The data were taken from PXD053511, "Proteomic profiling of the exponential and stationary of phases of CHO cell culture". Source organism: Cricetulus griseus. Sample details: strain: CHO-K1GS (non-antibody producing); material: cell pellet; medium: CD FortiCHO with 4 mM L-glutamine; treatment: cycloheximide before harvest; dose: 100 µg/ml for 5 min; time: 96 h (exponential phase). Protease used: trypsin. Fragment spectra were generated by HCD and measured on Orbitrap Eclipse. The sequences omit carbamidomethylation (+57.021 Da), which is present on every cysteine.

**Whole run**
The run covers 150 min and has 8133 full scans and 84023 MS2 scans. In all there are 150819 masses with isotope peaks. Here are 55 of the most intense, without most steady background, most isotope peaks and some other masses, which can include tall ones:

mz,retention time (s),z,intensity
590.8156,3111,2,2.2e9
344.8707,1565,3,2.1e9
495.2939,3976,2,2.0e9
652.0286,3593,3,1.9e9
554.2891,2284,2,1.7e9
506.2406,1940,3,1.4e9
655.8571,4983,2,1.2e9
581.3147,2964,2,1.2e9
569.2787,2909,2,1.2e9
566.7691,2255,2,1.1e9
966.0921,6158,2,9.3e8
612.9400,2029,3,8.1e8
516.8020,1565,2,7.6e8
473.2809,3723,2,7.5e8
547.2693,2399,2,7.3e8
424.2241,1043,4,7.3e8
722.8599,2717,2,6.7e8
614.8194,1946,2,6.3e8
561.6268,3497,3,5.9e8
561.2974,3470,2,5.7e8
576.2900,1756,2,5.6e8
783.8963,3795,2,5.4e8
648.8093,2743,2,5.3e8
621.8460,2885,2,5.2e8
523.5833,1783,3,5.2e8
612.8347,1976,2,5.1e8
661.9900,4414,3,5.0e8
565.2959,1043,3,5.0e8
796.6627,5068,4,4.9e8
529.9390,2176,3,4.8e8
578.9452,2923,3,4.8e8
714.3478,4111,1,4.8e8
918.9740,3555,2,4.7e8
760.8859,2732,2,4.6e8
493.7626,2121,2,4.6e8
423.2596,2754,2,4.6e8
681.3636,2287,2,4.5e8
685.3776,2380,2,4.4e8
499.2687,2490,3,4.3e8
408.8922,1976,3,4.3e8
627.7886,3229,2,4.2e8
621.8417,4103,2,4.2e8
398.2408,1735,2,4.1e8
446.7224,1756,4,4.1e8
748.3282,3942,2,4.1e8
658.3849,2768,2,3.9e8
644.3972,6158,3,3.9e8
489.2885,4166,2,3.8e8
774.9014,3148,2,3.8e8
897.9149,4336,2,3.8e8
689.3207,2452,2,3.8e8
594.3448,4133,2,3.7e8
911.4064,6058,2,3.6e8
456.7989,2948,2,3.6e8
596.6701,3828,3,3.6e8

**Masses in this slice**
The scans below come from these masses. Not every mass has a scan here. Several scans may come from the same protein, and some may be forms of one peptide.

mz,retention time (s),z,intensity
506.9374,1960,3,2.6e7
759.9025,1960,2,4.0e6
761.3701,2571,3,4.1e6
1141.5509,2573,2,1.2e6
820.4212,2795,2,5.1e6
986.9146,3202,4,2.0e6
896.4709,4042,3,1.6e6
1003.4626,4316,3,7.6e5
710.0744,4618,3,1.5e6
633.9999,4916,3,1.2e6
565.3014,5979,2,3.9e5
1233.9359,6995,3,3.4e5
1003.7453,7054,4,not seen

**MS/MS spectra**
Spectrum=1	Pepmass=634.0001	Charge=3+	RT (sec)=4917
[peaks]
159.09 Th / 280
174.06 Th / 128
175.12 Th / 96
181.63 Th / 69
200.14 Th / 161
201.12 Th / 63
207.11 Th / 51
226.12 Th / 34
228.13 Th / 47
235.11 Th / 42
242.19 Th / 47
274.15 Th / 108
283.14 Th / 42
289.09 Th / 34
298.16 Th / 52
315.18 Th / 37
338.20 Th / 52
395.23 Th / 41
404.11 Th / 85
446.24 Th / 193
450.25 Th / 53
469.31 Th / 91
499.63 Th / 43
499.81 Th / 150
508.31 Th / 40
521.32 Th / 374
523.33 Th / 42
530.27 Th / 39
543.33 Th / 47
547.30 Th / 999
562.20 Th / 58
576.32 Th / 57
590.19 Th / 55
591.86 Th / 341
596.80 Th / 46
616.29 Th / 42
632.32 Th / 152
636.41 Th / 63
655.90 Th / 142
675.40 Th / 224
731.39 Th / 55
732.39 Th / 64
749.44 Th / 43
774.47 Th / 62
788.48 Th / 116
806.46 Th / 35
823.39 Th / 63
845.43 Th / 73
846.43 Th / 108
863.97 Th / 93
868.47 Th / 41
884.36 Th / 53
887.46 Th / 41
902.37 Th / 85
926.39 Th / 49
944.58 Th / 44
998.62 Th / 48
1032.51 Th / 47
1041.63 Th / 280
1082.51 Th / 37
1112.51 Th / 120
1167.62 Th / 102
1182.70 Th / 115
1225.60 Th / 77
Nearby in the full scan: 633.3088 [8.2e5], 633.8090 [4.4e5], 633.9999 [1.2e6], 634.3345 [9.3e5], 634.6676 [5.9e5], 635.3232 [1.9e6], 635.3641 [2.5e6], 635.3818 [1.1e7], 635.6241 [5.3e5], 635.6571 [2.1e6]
Fragment annotation: 175.12 (y_1), 450.25 (y_4), 547.30 (y_5), 274.15 (y_5(2+)), 675.40 (y_6), 338.20 (y_6(2+)), 788.48 (y_7), 998.62 (y_9), 499.81 (y_9(2+)), 543.33 (y_10(2+)), 1182.70 (y_11), 591.86 (y_11(2+)), 655.90 (y_12(2+)), 499.63 (y_13(3+)), 806.46 (y_14(2+)), 863.97 (y_15(2+)), 576.32 (y_15(3+)), 174.06 (b_1), 289.09 (b_2), 404.11 (b_3), 590.19 (b_4), 902.37 (b_7), 1112.51 (b_9), 1225.60 (b_10), 530.27 (y_5-NH3), 884.36 (b_7-H2O), 562.20 (a_4), 242.19 (int. IK), 315.18 (int. WK), 395.23 (int. PSPL), 508.31 (int. PSPLI), 636.41 (int. PSPLIK), 159.09 (imm(W))
Rank 1: (ac)-MDDWKPSPLIKPFGAR (prob. 0.99)
Protein: Protein O-linked-mannose beta-1,2-N-acetylglucosaminyltransferase (Pomgnt1, G3GYN7)
Likely interfering peptide: FSWNVWPSSR [z=2] - 235.11 (b_2), 446.24 (y_4), 632.32 (y_5), 731.39 (y_6), 845.43 (y_7)

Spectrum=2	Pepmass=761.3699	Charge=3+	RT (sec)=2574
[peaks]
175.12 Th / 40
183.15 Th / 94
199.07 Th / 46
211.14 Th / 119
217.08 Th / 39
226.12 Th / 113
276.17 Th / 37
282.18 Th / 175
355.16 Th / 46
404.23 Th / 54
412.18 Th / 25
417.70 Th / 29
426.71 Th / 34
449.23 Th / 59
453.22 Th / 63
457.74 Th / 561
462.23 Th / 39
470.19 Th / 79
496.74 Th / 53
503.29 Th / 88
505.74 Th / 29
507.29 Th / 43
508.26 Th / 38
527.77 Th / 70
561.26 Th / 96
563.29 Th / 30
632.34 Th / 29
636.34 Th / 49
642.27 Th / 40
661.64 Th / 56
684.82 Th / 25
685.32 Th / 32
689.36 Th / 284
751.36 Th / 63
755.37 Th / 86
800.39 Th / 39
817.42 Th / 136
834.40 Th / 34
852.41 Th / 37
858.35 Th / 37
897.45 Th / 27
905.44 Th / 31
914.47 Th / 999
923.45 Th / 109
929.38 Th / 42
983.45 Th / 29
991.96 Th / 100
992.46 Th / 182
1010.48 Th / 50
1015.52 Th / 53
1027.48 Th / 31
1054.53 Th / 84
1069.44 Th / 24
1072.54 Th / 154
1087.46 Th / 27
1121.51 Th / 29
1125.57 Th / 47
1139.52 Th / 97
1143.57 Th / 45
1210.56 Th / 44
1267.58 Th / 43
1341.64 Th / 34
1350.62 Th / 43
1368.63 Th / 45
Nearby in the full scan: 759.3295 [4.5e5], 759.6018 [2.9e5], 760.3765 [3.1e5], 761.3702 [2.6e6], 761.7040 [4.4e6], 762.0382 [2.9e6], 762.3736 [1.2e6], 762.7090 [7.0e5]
Fragment annotation: 175.12 (y_1), 276.17 (y_2), 404.23 (y_3), 503.29 (y_4), 632.34 (y_5), 689.36 (y_6), 817.42 (y_7), 914.47 (y_8), 457.74 (y_8(2+)), 1015.52 (y_9), 508.26 (y_9(2+)), 1072.54 (y_10), 1143.57 (y_11), 211.14 (b_2), 282.18 (b_3), 507.29 (b_5), 636.34 (b_6), 751.36 (b_7), 852.41 (b_8), 923.45 (b_9), 1010.48 (b_10), 1139.52 (b_11), 1210.56 (b_12), 1267.58 (b_13), 1368.63 (b_14), 800.39 (y_7-NH3), 897.45 (y_8-NH3), 449.23 (y_8-NH3(2+)), 1054.53 (y_10-H2O), 527.77 (y_10-H2O(2+)), 1125.57 (y_11-H2O), 563.29 (y_11-H2O(2+)), 1341.64 (y_13-H2O), 991.96 (y_19-H2O(2+)), 1027.48 (y_20-H2O(2+)), 834.40 (b_8-H2O), 905.44 (b_9-H2O), 992.46 (b_10-H2O), 1121.51 (b_11-H2O), 1350.62 (b_14-H2O), 183.15 (a_2), 755.37 (p-H2O(3+)), 199.07 (int. DT-H2O), 217.08 (int. DT), 226.12 (int. PQ), 355.16 (int. PQE), 412.18 (int. PQGE), 470.19 (int. PQED), 642.27 (int. PQEDTA)
Rank 1: PLAPQEDTASEAGTPQGEVQTR (prob. 0.90)

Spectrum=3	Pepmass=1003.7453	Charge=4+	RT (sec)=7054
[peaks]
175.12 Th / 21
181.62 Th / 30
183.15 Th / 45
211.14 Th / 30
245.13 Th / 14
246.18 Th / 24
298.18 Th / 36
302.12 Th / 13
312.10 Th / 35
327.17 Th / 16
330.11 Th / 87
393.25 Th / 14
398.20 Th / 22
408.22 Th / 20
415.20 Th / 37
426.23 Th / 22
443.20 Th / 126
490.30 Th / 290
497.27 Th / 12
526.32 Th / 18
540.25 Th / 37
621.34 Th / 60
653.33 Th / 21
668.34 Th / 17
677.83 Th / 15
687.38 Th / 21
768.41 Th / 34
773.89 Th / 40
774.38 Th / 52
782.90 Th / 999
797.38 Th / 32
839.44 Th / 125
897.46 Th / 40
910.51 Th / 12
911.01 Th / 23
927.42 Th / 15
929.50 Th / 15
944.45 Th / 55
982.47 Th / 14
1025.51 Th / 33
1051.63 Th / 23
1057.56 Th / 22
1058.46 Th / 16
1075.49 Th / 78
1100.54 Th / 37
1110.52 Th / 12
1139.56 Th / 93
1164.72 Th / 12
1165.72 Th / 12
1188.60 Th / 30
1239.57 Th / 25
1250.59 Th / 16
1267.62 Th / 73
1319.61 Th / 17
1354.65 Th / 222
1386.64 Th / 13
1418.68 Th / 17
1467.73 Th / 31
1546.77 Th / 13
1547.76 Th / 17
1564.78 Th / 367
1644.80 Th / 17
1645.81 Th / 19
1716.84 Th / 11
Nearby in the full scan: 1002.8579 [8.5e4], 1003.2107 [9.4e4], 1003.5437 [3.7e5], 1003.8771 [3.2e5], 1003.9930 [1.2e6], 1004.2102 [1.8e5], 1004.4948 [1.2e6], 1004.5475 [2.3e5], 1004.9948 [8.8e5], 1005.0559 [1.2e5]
Fragment annotation: none
Rank 1: no peptide assigned
A peptide near this m/z would explain some peaks: NPAFKPILAVIQAGGDNLMQEINQNLAK [z=3] - 687.38 (y_6), 929.50 (y_8), 1051.63 (b_10), 1057.56 (y_9), 1164.72 (b_11), 1188.60 (y_10), 1644.80 (y_15)

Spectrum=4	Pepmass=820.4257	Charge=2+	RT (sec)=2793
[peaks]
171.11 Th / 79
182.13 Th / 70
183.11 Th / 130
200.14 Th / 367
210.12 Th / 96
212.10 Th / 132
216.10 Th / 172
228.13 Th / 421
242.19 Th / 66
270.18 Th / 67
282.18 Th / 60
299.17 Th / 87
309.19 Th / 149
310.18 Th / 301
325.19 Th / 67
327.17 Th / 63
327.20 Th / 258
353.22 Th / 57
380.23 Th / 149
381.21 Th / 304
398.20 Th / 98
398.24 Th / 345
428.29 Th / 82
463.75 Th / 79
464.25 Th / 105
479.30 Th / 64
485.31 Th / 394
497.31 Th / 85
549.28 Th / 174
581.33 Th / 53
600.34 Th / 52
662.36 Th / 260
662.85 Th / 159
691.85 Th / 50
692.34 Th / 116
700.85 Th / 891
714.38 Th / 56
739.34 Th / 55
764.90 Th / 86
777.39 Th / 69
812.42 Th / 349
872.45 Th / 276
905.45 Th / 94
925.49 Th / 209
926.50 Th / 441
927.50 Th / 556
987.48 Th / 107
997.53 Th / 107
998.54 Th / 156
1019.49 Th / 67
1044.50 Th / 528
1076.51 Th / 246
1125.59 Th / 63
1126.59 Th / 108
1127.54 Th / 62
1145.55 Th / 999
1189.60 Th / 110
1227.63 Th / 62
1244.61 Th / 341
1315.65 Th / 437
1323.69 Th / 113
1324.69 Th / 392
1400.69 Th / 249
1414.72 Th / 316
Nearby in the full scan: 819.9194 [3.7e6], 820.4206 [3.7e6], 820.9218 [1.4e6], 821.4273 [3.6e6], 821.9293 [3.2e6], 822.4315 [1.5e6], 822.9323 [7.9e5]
Fragment annotation: none
Rank 1: no reliable match

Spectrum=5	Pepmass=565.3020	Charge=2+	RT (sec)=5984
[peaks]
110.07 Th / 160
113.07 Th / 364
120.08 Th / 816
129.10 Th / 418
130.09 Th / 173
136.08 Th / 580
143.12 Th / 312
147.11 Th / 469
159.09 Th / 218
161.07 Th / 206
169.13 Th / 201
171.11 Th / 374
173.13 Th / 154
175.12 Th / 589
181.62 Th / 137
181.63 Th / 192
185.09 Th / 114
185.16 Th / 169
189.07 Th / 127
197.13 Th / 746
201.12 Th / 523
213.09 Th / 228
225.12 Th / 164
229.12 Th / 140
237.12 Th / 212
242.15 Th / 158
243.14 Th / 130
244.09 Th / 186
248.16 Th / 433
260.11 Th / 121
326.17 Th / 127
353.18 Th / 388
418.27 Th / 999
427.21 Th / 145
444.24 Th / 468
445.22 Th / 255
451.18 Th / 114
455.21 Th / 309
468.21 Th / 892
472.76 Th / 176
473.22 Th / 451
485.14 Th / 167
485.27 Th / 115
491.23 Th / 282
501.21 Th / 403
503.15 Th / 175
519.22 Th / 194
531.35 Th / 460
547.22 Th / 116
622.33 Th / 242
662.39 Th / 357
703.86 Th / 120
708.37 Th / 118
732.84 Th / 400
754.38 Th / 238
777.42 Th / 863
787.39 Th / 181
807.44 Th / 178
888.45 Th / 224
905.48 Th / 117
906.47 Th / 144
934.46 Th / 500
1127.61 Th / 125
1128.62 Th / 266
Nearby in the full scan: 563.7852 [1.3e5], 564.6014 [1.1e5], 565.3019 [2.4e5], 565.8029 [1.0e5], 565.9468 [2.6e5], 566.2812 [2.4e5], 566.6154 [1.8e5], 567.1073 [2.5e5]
Fragment annotation: 147.11 (y_1), 248.16 (y_2), 418.27 (y_4), 531.35 (y_5), 662.39 (y_6), 777.42 (y_7), 905.48 (y_8), 225.12 (b_2), 353.18 (b_3), 468.21 (b_4), 129.10 (y_1-H2O), 130.09 (y_1-NH3), 888.45 (y_8-NH3), 444.24 (y_8-H2O(2+)), 451.18 (b_4-NH3), 197.13 (a_2)
Rank 1: (pyro)-QIQDMLGLTK (prob. 0.99)
Protein: Protein transport protein SEC23 (Sec23b, A0A3L7HE66)

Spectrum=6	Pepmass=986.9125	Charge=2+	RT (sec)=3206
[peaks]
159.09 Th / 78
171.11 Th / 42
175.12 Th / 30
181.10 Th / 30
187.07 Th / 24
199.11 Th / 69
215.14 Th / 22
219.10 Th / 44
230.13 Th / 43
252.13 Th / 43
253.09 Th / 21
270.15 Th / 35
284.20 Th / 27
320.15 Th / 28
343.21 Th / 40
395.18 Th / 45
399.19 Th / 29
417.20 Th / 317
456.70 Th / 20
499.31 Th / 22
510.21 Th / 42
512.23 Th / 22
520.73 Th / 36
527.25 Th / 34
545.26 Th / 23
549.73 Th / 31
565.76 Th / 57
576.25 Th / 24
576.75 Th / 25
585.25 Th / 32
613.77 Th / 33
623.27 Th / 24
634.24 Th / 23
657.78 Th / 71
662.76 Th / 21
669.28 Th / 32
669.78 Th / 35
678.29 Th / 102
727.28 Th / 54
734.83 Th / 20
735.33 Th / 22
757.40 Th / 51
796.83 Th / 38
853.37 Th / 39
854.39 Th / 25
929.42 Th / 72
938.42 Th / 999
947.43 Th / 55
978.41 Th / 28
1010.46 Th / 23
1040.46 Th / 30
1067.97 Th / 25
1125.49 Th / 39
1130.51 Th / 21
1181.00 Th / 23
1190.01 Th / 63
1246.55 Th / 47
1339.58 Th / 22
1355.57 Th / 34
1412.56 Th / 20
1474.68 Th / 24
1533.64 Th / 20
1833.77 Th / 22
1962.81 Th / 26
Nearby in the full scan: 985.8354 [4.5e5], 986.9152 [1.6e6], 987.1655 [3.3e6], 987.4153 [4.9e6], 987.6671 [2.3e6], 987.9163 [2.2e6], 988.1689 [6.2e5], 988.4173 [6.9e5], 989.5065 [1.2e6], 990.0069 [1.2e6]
Fragment annotation: none
Rank 1: no peptide assigned

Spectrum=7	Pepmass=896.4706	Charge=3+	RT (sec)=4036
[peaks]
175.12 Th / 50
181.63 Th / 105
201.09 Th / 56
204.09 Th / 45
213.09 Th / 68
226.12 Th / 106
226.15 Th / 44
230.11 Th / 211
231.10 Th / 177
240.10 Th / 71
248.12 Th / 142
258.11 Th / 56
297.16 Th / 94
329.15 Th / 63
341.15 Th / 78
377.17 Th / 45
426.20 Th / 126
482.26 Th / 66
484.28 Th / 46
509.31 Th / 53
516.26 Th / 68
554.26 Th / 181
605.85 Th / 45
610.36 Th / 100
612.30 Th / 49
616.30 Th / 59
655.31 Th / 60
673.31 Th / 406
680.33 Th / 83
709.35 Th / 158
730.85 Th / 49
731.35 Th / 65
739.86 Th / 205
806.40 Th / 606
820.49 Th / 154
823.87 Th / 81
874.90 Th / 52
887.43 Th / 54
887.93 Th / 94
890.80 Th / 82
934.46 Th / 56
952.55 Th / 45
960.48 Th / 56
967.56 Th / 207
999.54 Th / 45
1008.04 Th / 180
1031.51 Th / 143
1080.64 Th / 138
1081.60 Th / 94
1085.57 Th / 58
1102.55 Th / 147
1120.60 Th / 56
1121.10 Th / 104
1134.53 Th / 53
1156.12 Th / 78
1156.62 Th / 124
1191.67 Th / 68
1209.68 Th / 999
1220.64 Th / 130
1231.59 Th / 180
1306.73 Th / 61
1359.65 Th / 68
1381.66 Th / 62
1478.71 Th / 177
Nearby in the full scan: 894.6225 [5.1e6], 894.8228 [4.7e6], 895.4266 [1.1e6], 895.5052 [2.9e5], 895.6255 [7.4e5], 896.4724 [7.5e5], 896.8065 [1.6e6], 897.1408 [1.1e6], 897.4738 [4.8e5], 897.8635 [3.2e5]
Fragment annotation: 248.12 (y_2), 377.17 (y_3), 673.31 (y_7), 1381.66 (y_14), 1478.71 (y_15), 739.86 (y_15(2+)), 934.46 (y_18(2+)), 226.15 (b_2), 509.31 (b_5), 610.36 (b_6), 820.49 (b_8), 967.56 (b_9), 484.28 (b_9(2+)), 1080.64 (b_10), 1209.68 (b_11), 1306.73 (b_12), 1008.04 (b_19(2+)), 1120.60 (b_22(2+)), 1156.12 (b_23(2+)), 1220.64 (b_24(2+)), 230.11 (y_2-H2O), 231.10 (y_2-NH3), 655.31 (y_7-H2O), 730.85 (y_15-H2O(2+)), 731.35 (y_15-NH3(2+)), 1191.67 (b_11-H2O), 890.80 (p-NH3(3+)), 201.09 (int. AE), 226.12 (int. GAP), 240.10 (int. EQ-H2O), 258.11 (int. EQ), 297.16 (int. APGA), 329.15 (int. AEQ), 426.20 (int. PGAAE), 482.26 (int. PPSVT), 554.26 (int. PGAAEQ), 612.30 (int. PKEEGA), 1121.10 (b_22(2+) isotope), 1156.62 (b_23(2+) isotope)
Rank 1: KPPSVTPIFLEPPPKEEGAPGAAEQT (prob. 0.90)
Protein: Protein O-linked-mannose beta-1,2-N-acetylglucosaminyltransferase (Pomgnt1, G3GYN7)

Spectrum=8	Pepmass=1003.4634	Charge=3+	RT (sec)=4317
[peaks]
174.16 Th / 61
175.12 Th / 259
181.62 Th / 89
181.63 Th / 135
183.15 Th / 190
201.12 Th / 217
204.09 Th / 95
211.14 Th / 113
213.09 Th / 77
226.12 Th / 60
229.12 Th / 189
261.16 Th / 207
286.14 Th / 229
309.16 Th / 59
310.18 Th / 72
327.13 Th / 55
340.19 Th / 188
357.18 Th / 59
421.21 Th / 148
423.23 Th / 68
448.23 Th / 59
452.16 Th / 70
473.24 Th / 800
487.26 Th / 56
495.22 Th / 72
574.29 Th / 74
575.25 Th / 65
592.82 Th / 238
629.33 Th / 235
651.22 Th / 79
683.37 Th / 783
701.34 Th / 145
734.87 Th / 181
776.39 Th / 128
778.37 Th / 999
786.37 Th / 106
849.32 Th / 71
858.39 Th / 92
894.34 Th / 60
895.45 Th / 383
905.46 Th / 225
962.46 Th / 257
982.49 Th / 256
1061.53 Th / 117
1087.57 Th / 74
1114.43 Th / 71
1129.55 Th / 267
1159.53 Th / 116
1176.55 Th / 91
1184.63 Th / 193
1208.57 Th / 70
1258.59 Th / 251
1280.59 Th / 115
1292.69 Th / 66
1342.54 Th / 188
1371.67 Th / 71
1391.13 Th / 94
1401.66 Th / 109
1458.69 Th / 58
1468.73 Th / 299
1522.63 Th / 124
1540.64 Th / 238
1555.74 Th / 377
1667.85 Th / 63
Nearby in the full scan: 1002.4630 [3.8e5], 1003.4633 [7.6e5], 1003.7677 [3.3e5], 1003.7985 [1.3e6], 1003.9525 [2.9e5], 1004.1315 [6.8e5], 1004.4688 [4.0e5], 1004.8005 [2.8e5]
Fragment annotation: 261.16 (y_2), 473.24 (y_4), 683.37 (y_6), 895.45 (y_8), 448.23 (y_8(2+)), 982.49 (y_9), 1129.55 (y_10), 1258.59 (y_11), 1371.67 (y_12), 1468.73 (y_13), 734.87 (y_13(2+)), 1208.57 (y_21(2+)), 1280.59 (y_23(2+)), 229.12 (b_2), 286.14 (b_3), 1342.54 (b_12), 1540.64 (b_14), 776.39 (y_14-H2O(2+)), 575.25 (b_6-H2O), 1522.63 (b_14-H2O), 201.12 (a_2), 183.15 (int. PI-CO), 211.14 (int. PI), 213.09 (int. DP), 327.13 (int. PDN), 340.19 (int. PIE), 423.23 (int. PDPL), 487.26 (int. PIEF), 574.29 (int. PIEFS)
Rank 1: VEGYGSVCSCKDPTPIEFSPDPLPDNK (prob. 0.99)
Protein: Protein O-linked-mannose beta-1,2-N-acetylglucosaminyltransferase (Pomgnt1, G3GYN7)

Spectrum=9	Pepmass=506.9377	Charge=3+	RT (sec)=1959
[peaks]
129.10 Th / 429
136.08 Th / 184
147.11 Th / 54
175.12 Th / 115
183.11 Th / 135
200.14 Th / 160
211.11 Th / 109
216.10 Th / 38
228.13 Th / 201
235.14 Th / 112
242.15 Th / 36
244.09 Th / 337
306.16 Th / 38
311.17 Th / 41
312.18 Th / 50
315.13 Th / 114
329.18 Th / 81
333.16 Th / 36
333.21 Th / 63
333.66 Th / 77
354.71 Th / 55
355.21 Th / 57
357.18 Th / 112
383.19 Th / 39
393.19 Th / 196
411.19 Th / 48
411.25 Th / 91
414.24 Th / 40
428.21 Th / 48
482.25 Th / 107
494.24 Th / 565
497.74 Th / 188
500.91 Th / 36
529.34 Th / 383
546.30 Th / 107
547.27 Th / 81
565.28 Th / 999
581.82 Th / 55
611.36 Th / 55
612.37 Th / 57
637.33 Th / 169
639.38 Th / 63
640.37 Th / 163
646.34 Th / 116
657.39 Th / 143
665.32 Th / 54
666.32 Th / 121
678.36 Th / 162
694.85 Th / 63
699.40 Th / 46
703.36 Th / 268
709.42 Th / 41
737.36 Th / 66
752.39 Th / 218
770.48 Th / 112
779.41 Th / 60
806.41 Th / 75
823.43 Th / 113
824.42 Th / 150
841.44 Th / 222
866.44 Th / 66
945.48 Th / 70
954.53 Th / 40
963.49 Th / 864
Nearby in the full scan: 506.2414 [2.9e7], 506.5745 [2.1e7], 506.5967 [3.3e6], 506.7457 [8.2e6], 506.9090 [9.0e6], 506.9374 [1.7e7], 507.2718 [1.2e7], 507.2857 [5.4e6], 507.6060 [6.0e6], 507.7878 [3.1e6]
Fragment annotation: 175.12 (y_1), 306.16 (y_2), 393.19 (y_3), 494.24 (y_4), 565.28 (y_5), 678.36 (y_6), 779.41 (y_7), 866.44 (y_8), 963.49 (y_9), 482.25 (y_9(2+)), 546.30 (y_10(2+)), 581.82 (y_11(2+)), 646.34 (y_12(2+)), 703.36 (y_13(2+)), 228.13 (b_2), 357.18 (b_3), 428.21 (b_4), 841.44 (b_8), 954.53 (b_9), 547.27 (y_5-H2O), 945.48 (y_9-H2O), 637.33 (y_12-H2O(2+)), 694.85 (y_13-NH3(2+)), 211.11 (b_2-NH3), 411.19 (b_4-NH3), 823.43 (b_8-H2O), 824.42 (b_8-NH3), 200.14 (a_2), 329.18 (a_3), 315.13 (int. NEA), 414.24 (int. KPST)
Rank 1: LNEAKPSTIATSMR (prob. 0.99)
Protein: Eukaryotic translation initiation factor 6 (Eif6, G3HAQ2)
Likely interfering peptide: GGEIQPVSVK [z=2] - 147.11 (y_1), 244.09 (b_3), 333.21 (y_3), 529.34 (y_5), 657.39 (y_6), 770.48 (y_7)

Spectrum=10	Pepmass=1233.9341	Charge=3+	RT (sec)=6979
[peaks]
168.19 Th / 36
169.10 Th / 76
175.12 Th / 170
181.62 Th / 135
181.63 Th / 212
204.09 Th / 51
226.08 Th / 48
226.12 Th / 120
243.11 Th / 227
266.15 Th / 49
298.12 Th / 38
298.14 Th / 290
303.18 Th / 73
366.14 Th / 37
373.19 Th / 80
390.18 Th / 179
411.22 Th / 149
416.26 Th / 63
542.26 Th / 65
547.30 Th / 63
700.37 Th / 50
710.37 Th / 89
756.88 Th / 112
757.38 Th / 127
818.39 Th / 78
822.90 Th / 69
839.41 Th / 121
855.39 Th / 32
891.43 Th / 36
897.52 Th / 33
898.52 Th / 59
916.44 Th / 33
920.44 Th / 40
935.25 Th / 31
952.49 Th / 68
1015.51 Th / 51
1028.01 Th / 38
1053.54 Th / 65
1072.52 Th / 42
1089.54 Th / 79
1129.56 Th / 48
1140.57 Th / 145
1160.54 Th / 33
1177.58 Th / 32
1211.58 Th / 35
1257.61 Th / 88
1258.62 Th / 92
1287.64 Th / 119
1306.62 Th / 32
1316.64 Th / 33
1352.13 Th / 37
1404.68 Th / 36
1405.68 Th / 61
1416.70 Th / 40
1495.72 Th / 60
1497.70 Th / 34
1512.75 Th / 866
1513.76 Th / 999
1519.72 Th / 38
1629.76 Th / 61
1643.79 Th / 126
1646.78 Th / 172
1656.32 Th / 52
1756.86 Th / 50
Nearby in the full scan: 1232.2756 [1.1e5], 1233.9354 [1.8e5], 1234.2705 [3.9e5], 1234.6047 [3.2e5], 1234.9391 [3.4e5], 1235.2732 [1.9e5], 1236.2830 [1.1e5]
Fragment annotation: 175.12 (y_1), 303.18 (y_2), 416.26 (y_3), 547.30 (y_4), 710.37 (y_5), 839.41 (y_6), 952.49 (y_7), 1053.54 (y_8), 1140.57 (y_9), 1287.64 (y_10), 1512.75 (y_12), 756.88 (y_12(2+)), 1643.79 (y_13), 1756.86 (y_14), 243.11 (b_2), 390.18 (b_3), 818.39 (b_7), 1089.54 (b_10), 1404.68 (b_13), 1646.78 (b_15), 1495.72 (y_12-NH3), 226.08 (b_2-NH3), 1629.76 (b_15-NH3), 169.10 (int. PA), 226.12 (int. QP), 266.15 (int. PPA), 298.14 (int. PAE), 373.19 (int. QFP), 411.22 (int. PAEL), 542.26 (int. PAELM), 757.38 (y_12(2+) isotope), 1405.68 (b_13 isotope), 1513.76 (y_12 isotope)
Rank 1: NQFPPAYTGISEVNQPAELMPQFSTIEYMIQR (prob. 0.99)
Protein: Protein transport protein SEC23 (Sec23b, A0A3L7HE66)

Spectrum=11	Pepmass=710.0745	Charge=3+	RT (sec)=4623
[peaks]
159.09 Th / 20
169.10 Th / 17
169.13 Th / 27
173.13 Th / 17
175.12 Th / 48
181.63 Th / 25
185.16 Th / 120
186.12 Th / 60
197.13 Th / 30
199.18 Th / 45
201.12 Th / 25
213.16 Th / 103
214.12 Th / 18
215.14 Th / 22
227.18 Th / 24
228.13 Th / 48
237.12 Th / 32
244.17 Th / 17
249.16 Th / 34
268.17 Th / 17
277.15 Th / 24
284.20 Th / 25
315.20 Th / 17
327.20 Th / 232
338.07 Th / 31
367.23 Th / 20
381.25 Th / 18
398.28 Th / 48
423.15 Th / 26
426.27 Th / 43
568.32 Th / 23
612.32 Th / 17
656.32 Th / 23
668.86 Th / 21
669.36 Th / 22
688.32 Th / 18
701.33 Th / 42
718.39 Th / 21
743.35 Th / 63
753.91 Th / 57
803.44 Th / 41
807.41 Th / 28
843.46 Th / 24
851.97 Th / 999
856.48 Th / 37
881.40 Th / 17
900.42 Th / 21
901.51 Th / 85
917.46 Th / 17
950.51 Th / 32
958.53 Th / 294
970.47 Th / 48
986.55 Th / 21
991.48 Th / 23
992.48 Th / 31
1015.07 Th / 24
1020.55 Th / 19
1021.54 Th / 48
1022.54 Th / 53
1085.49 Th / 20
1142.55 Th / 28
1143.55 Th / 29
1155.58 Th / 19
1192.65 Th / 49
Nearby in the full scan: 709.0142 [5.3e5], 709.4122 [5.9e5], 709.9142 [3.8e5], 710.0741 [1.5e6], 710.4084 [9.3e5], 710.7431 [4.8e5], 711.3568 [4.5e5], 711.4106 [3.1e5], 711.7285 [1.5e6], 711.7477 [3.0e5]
Fragment annotation: 175.12 (y_1), 612.32 (y_10(2+)), 668.86 (y_11(2+)), 718.39 (y_12(2+)), 753.91 (y_13(2+)), 803.44 (y_14(2+)), 851.97 (y_15(2+)), 901.51 (y_16(2+)), 958.53 (y_17(2+)), 1015.07 (y_18(2+)), 213.16 (b_2), 327.20 (b_3), 426.27 (b_4), 843.46 (y_15-NH3(2+)), 185.16 (a_2), 398.28 (a_4), 169.13 (int. VP-CO), 186.12 (int. NV-CO), 197.13 (int. VP), 214.12 (int. NV), 228.13 (int. LN), 249.16 (int. YL-CO), 268.17 (int. PVA), 277.15 (int. YL), 284.20 (int. AVI), 367.23 (int. VPVA), 669.36 (y_11(2+) isotope)
Rank 1: VLNVPVAVIAGNRPNYLYR (prob. 0.99)
Protein: Protein O-linked-mannose beta-1,2-N-acetylglucosaminyltransferase (Pomgnt1, G3GYN7)

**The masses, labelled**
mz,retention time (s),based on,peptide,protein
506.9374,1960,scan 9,LNEAKPSTIATSMR,Eif6
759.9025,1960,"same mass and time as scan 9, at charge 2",LNEAKPSTIATSMR,Eif6
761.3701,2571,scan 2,PLAPQEDTASEAGTPQGEVQTR,-
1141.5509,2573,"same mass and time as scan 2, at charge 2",PLAPQEDTASEAGTPQGEVQTR,-
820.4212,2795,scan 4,unknown,-
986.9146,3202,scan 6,unknown,-
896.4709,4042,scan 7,KPPSVTPIFLEPPPKEEGAPGAAEQT,Pomgnt1
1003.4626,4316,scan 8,VEGYGSVCSCKDPTPIEFSPDPLPDNK,Pomgnt1
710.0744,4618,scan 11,VLNVPVAVIAGNRPNYLYR,Pomgnt1
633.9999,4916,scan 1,(ac)-MDDWKPSPLIKPFGAR,Pomgnt1
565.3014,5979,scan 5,(pyro)-QIQDMLGLTK,Sec23b
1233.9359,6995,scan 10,NQFPPAYTGISEVNQPAELMPQFSTIEYMIQR,Sec23b
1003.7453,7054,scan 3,unknown,-

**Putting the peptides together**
- Scans 1, 7, 8 and 11: 4 peptides of Protein O-linked-mannose beta-1,2-N-acetylglucosaminyltransferase (Pomgnt1, G3GYN7). These scans cover residues 1-16, 271-316 and 634-659 of its 659 residues.
- Scans 5 and 10: 2 peptides of Protein transport protein SEC23 (Sec23b, A0A3L7HE66). These scans cover residues 92-123 and 199-208 of its 767 residues.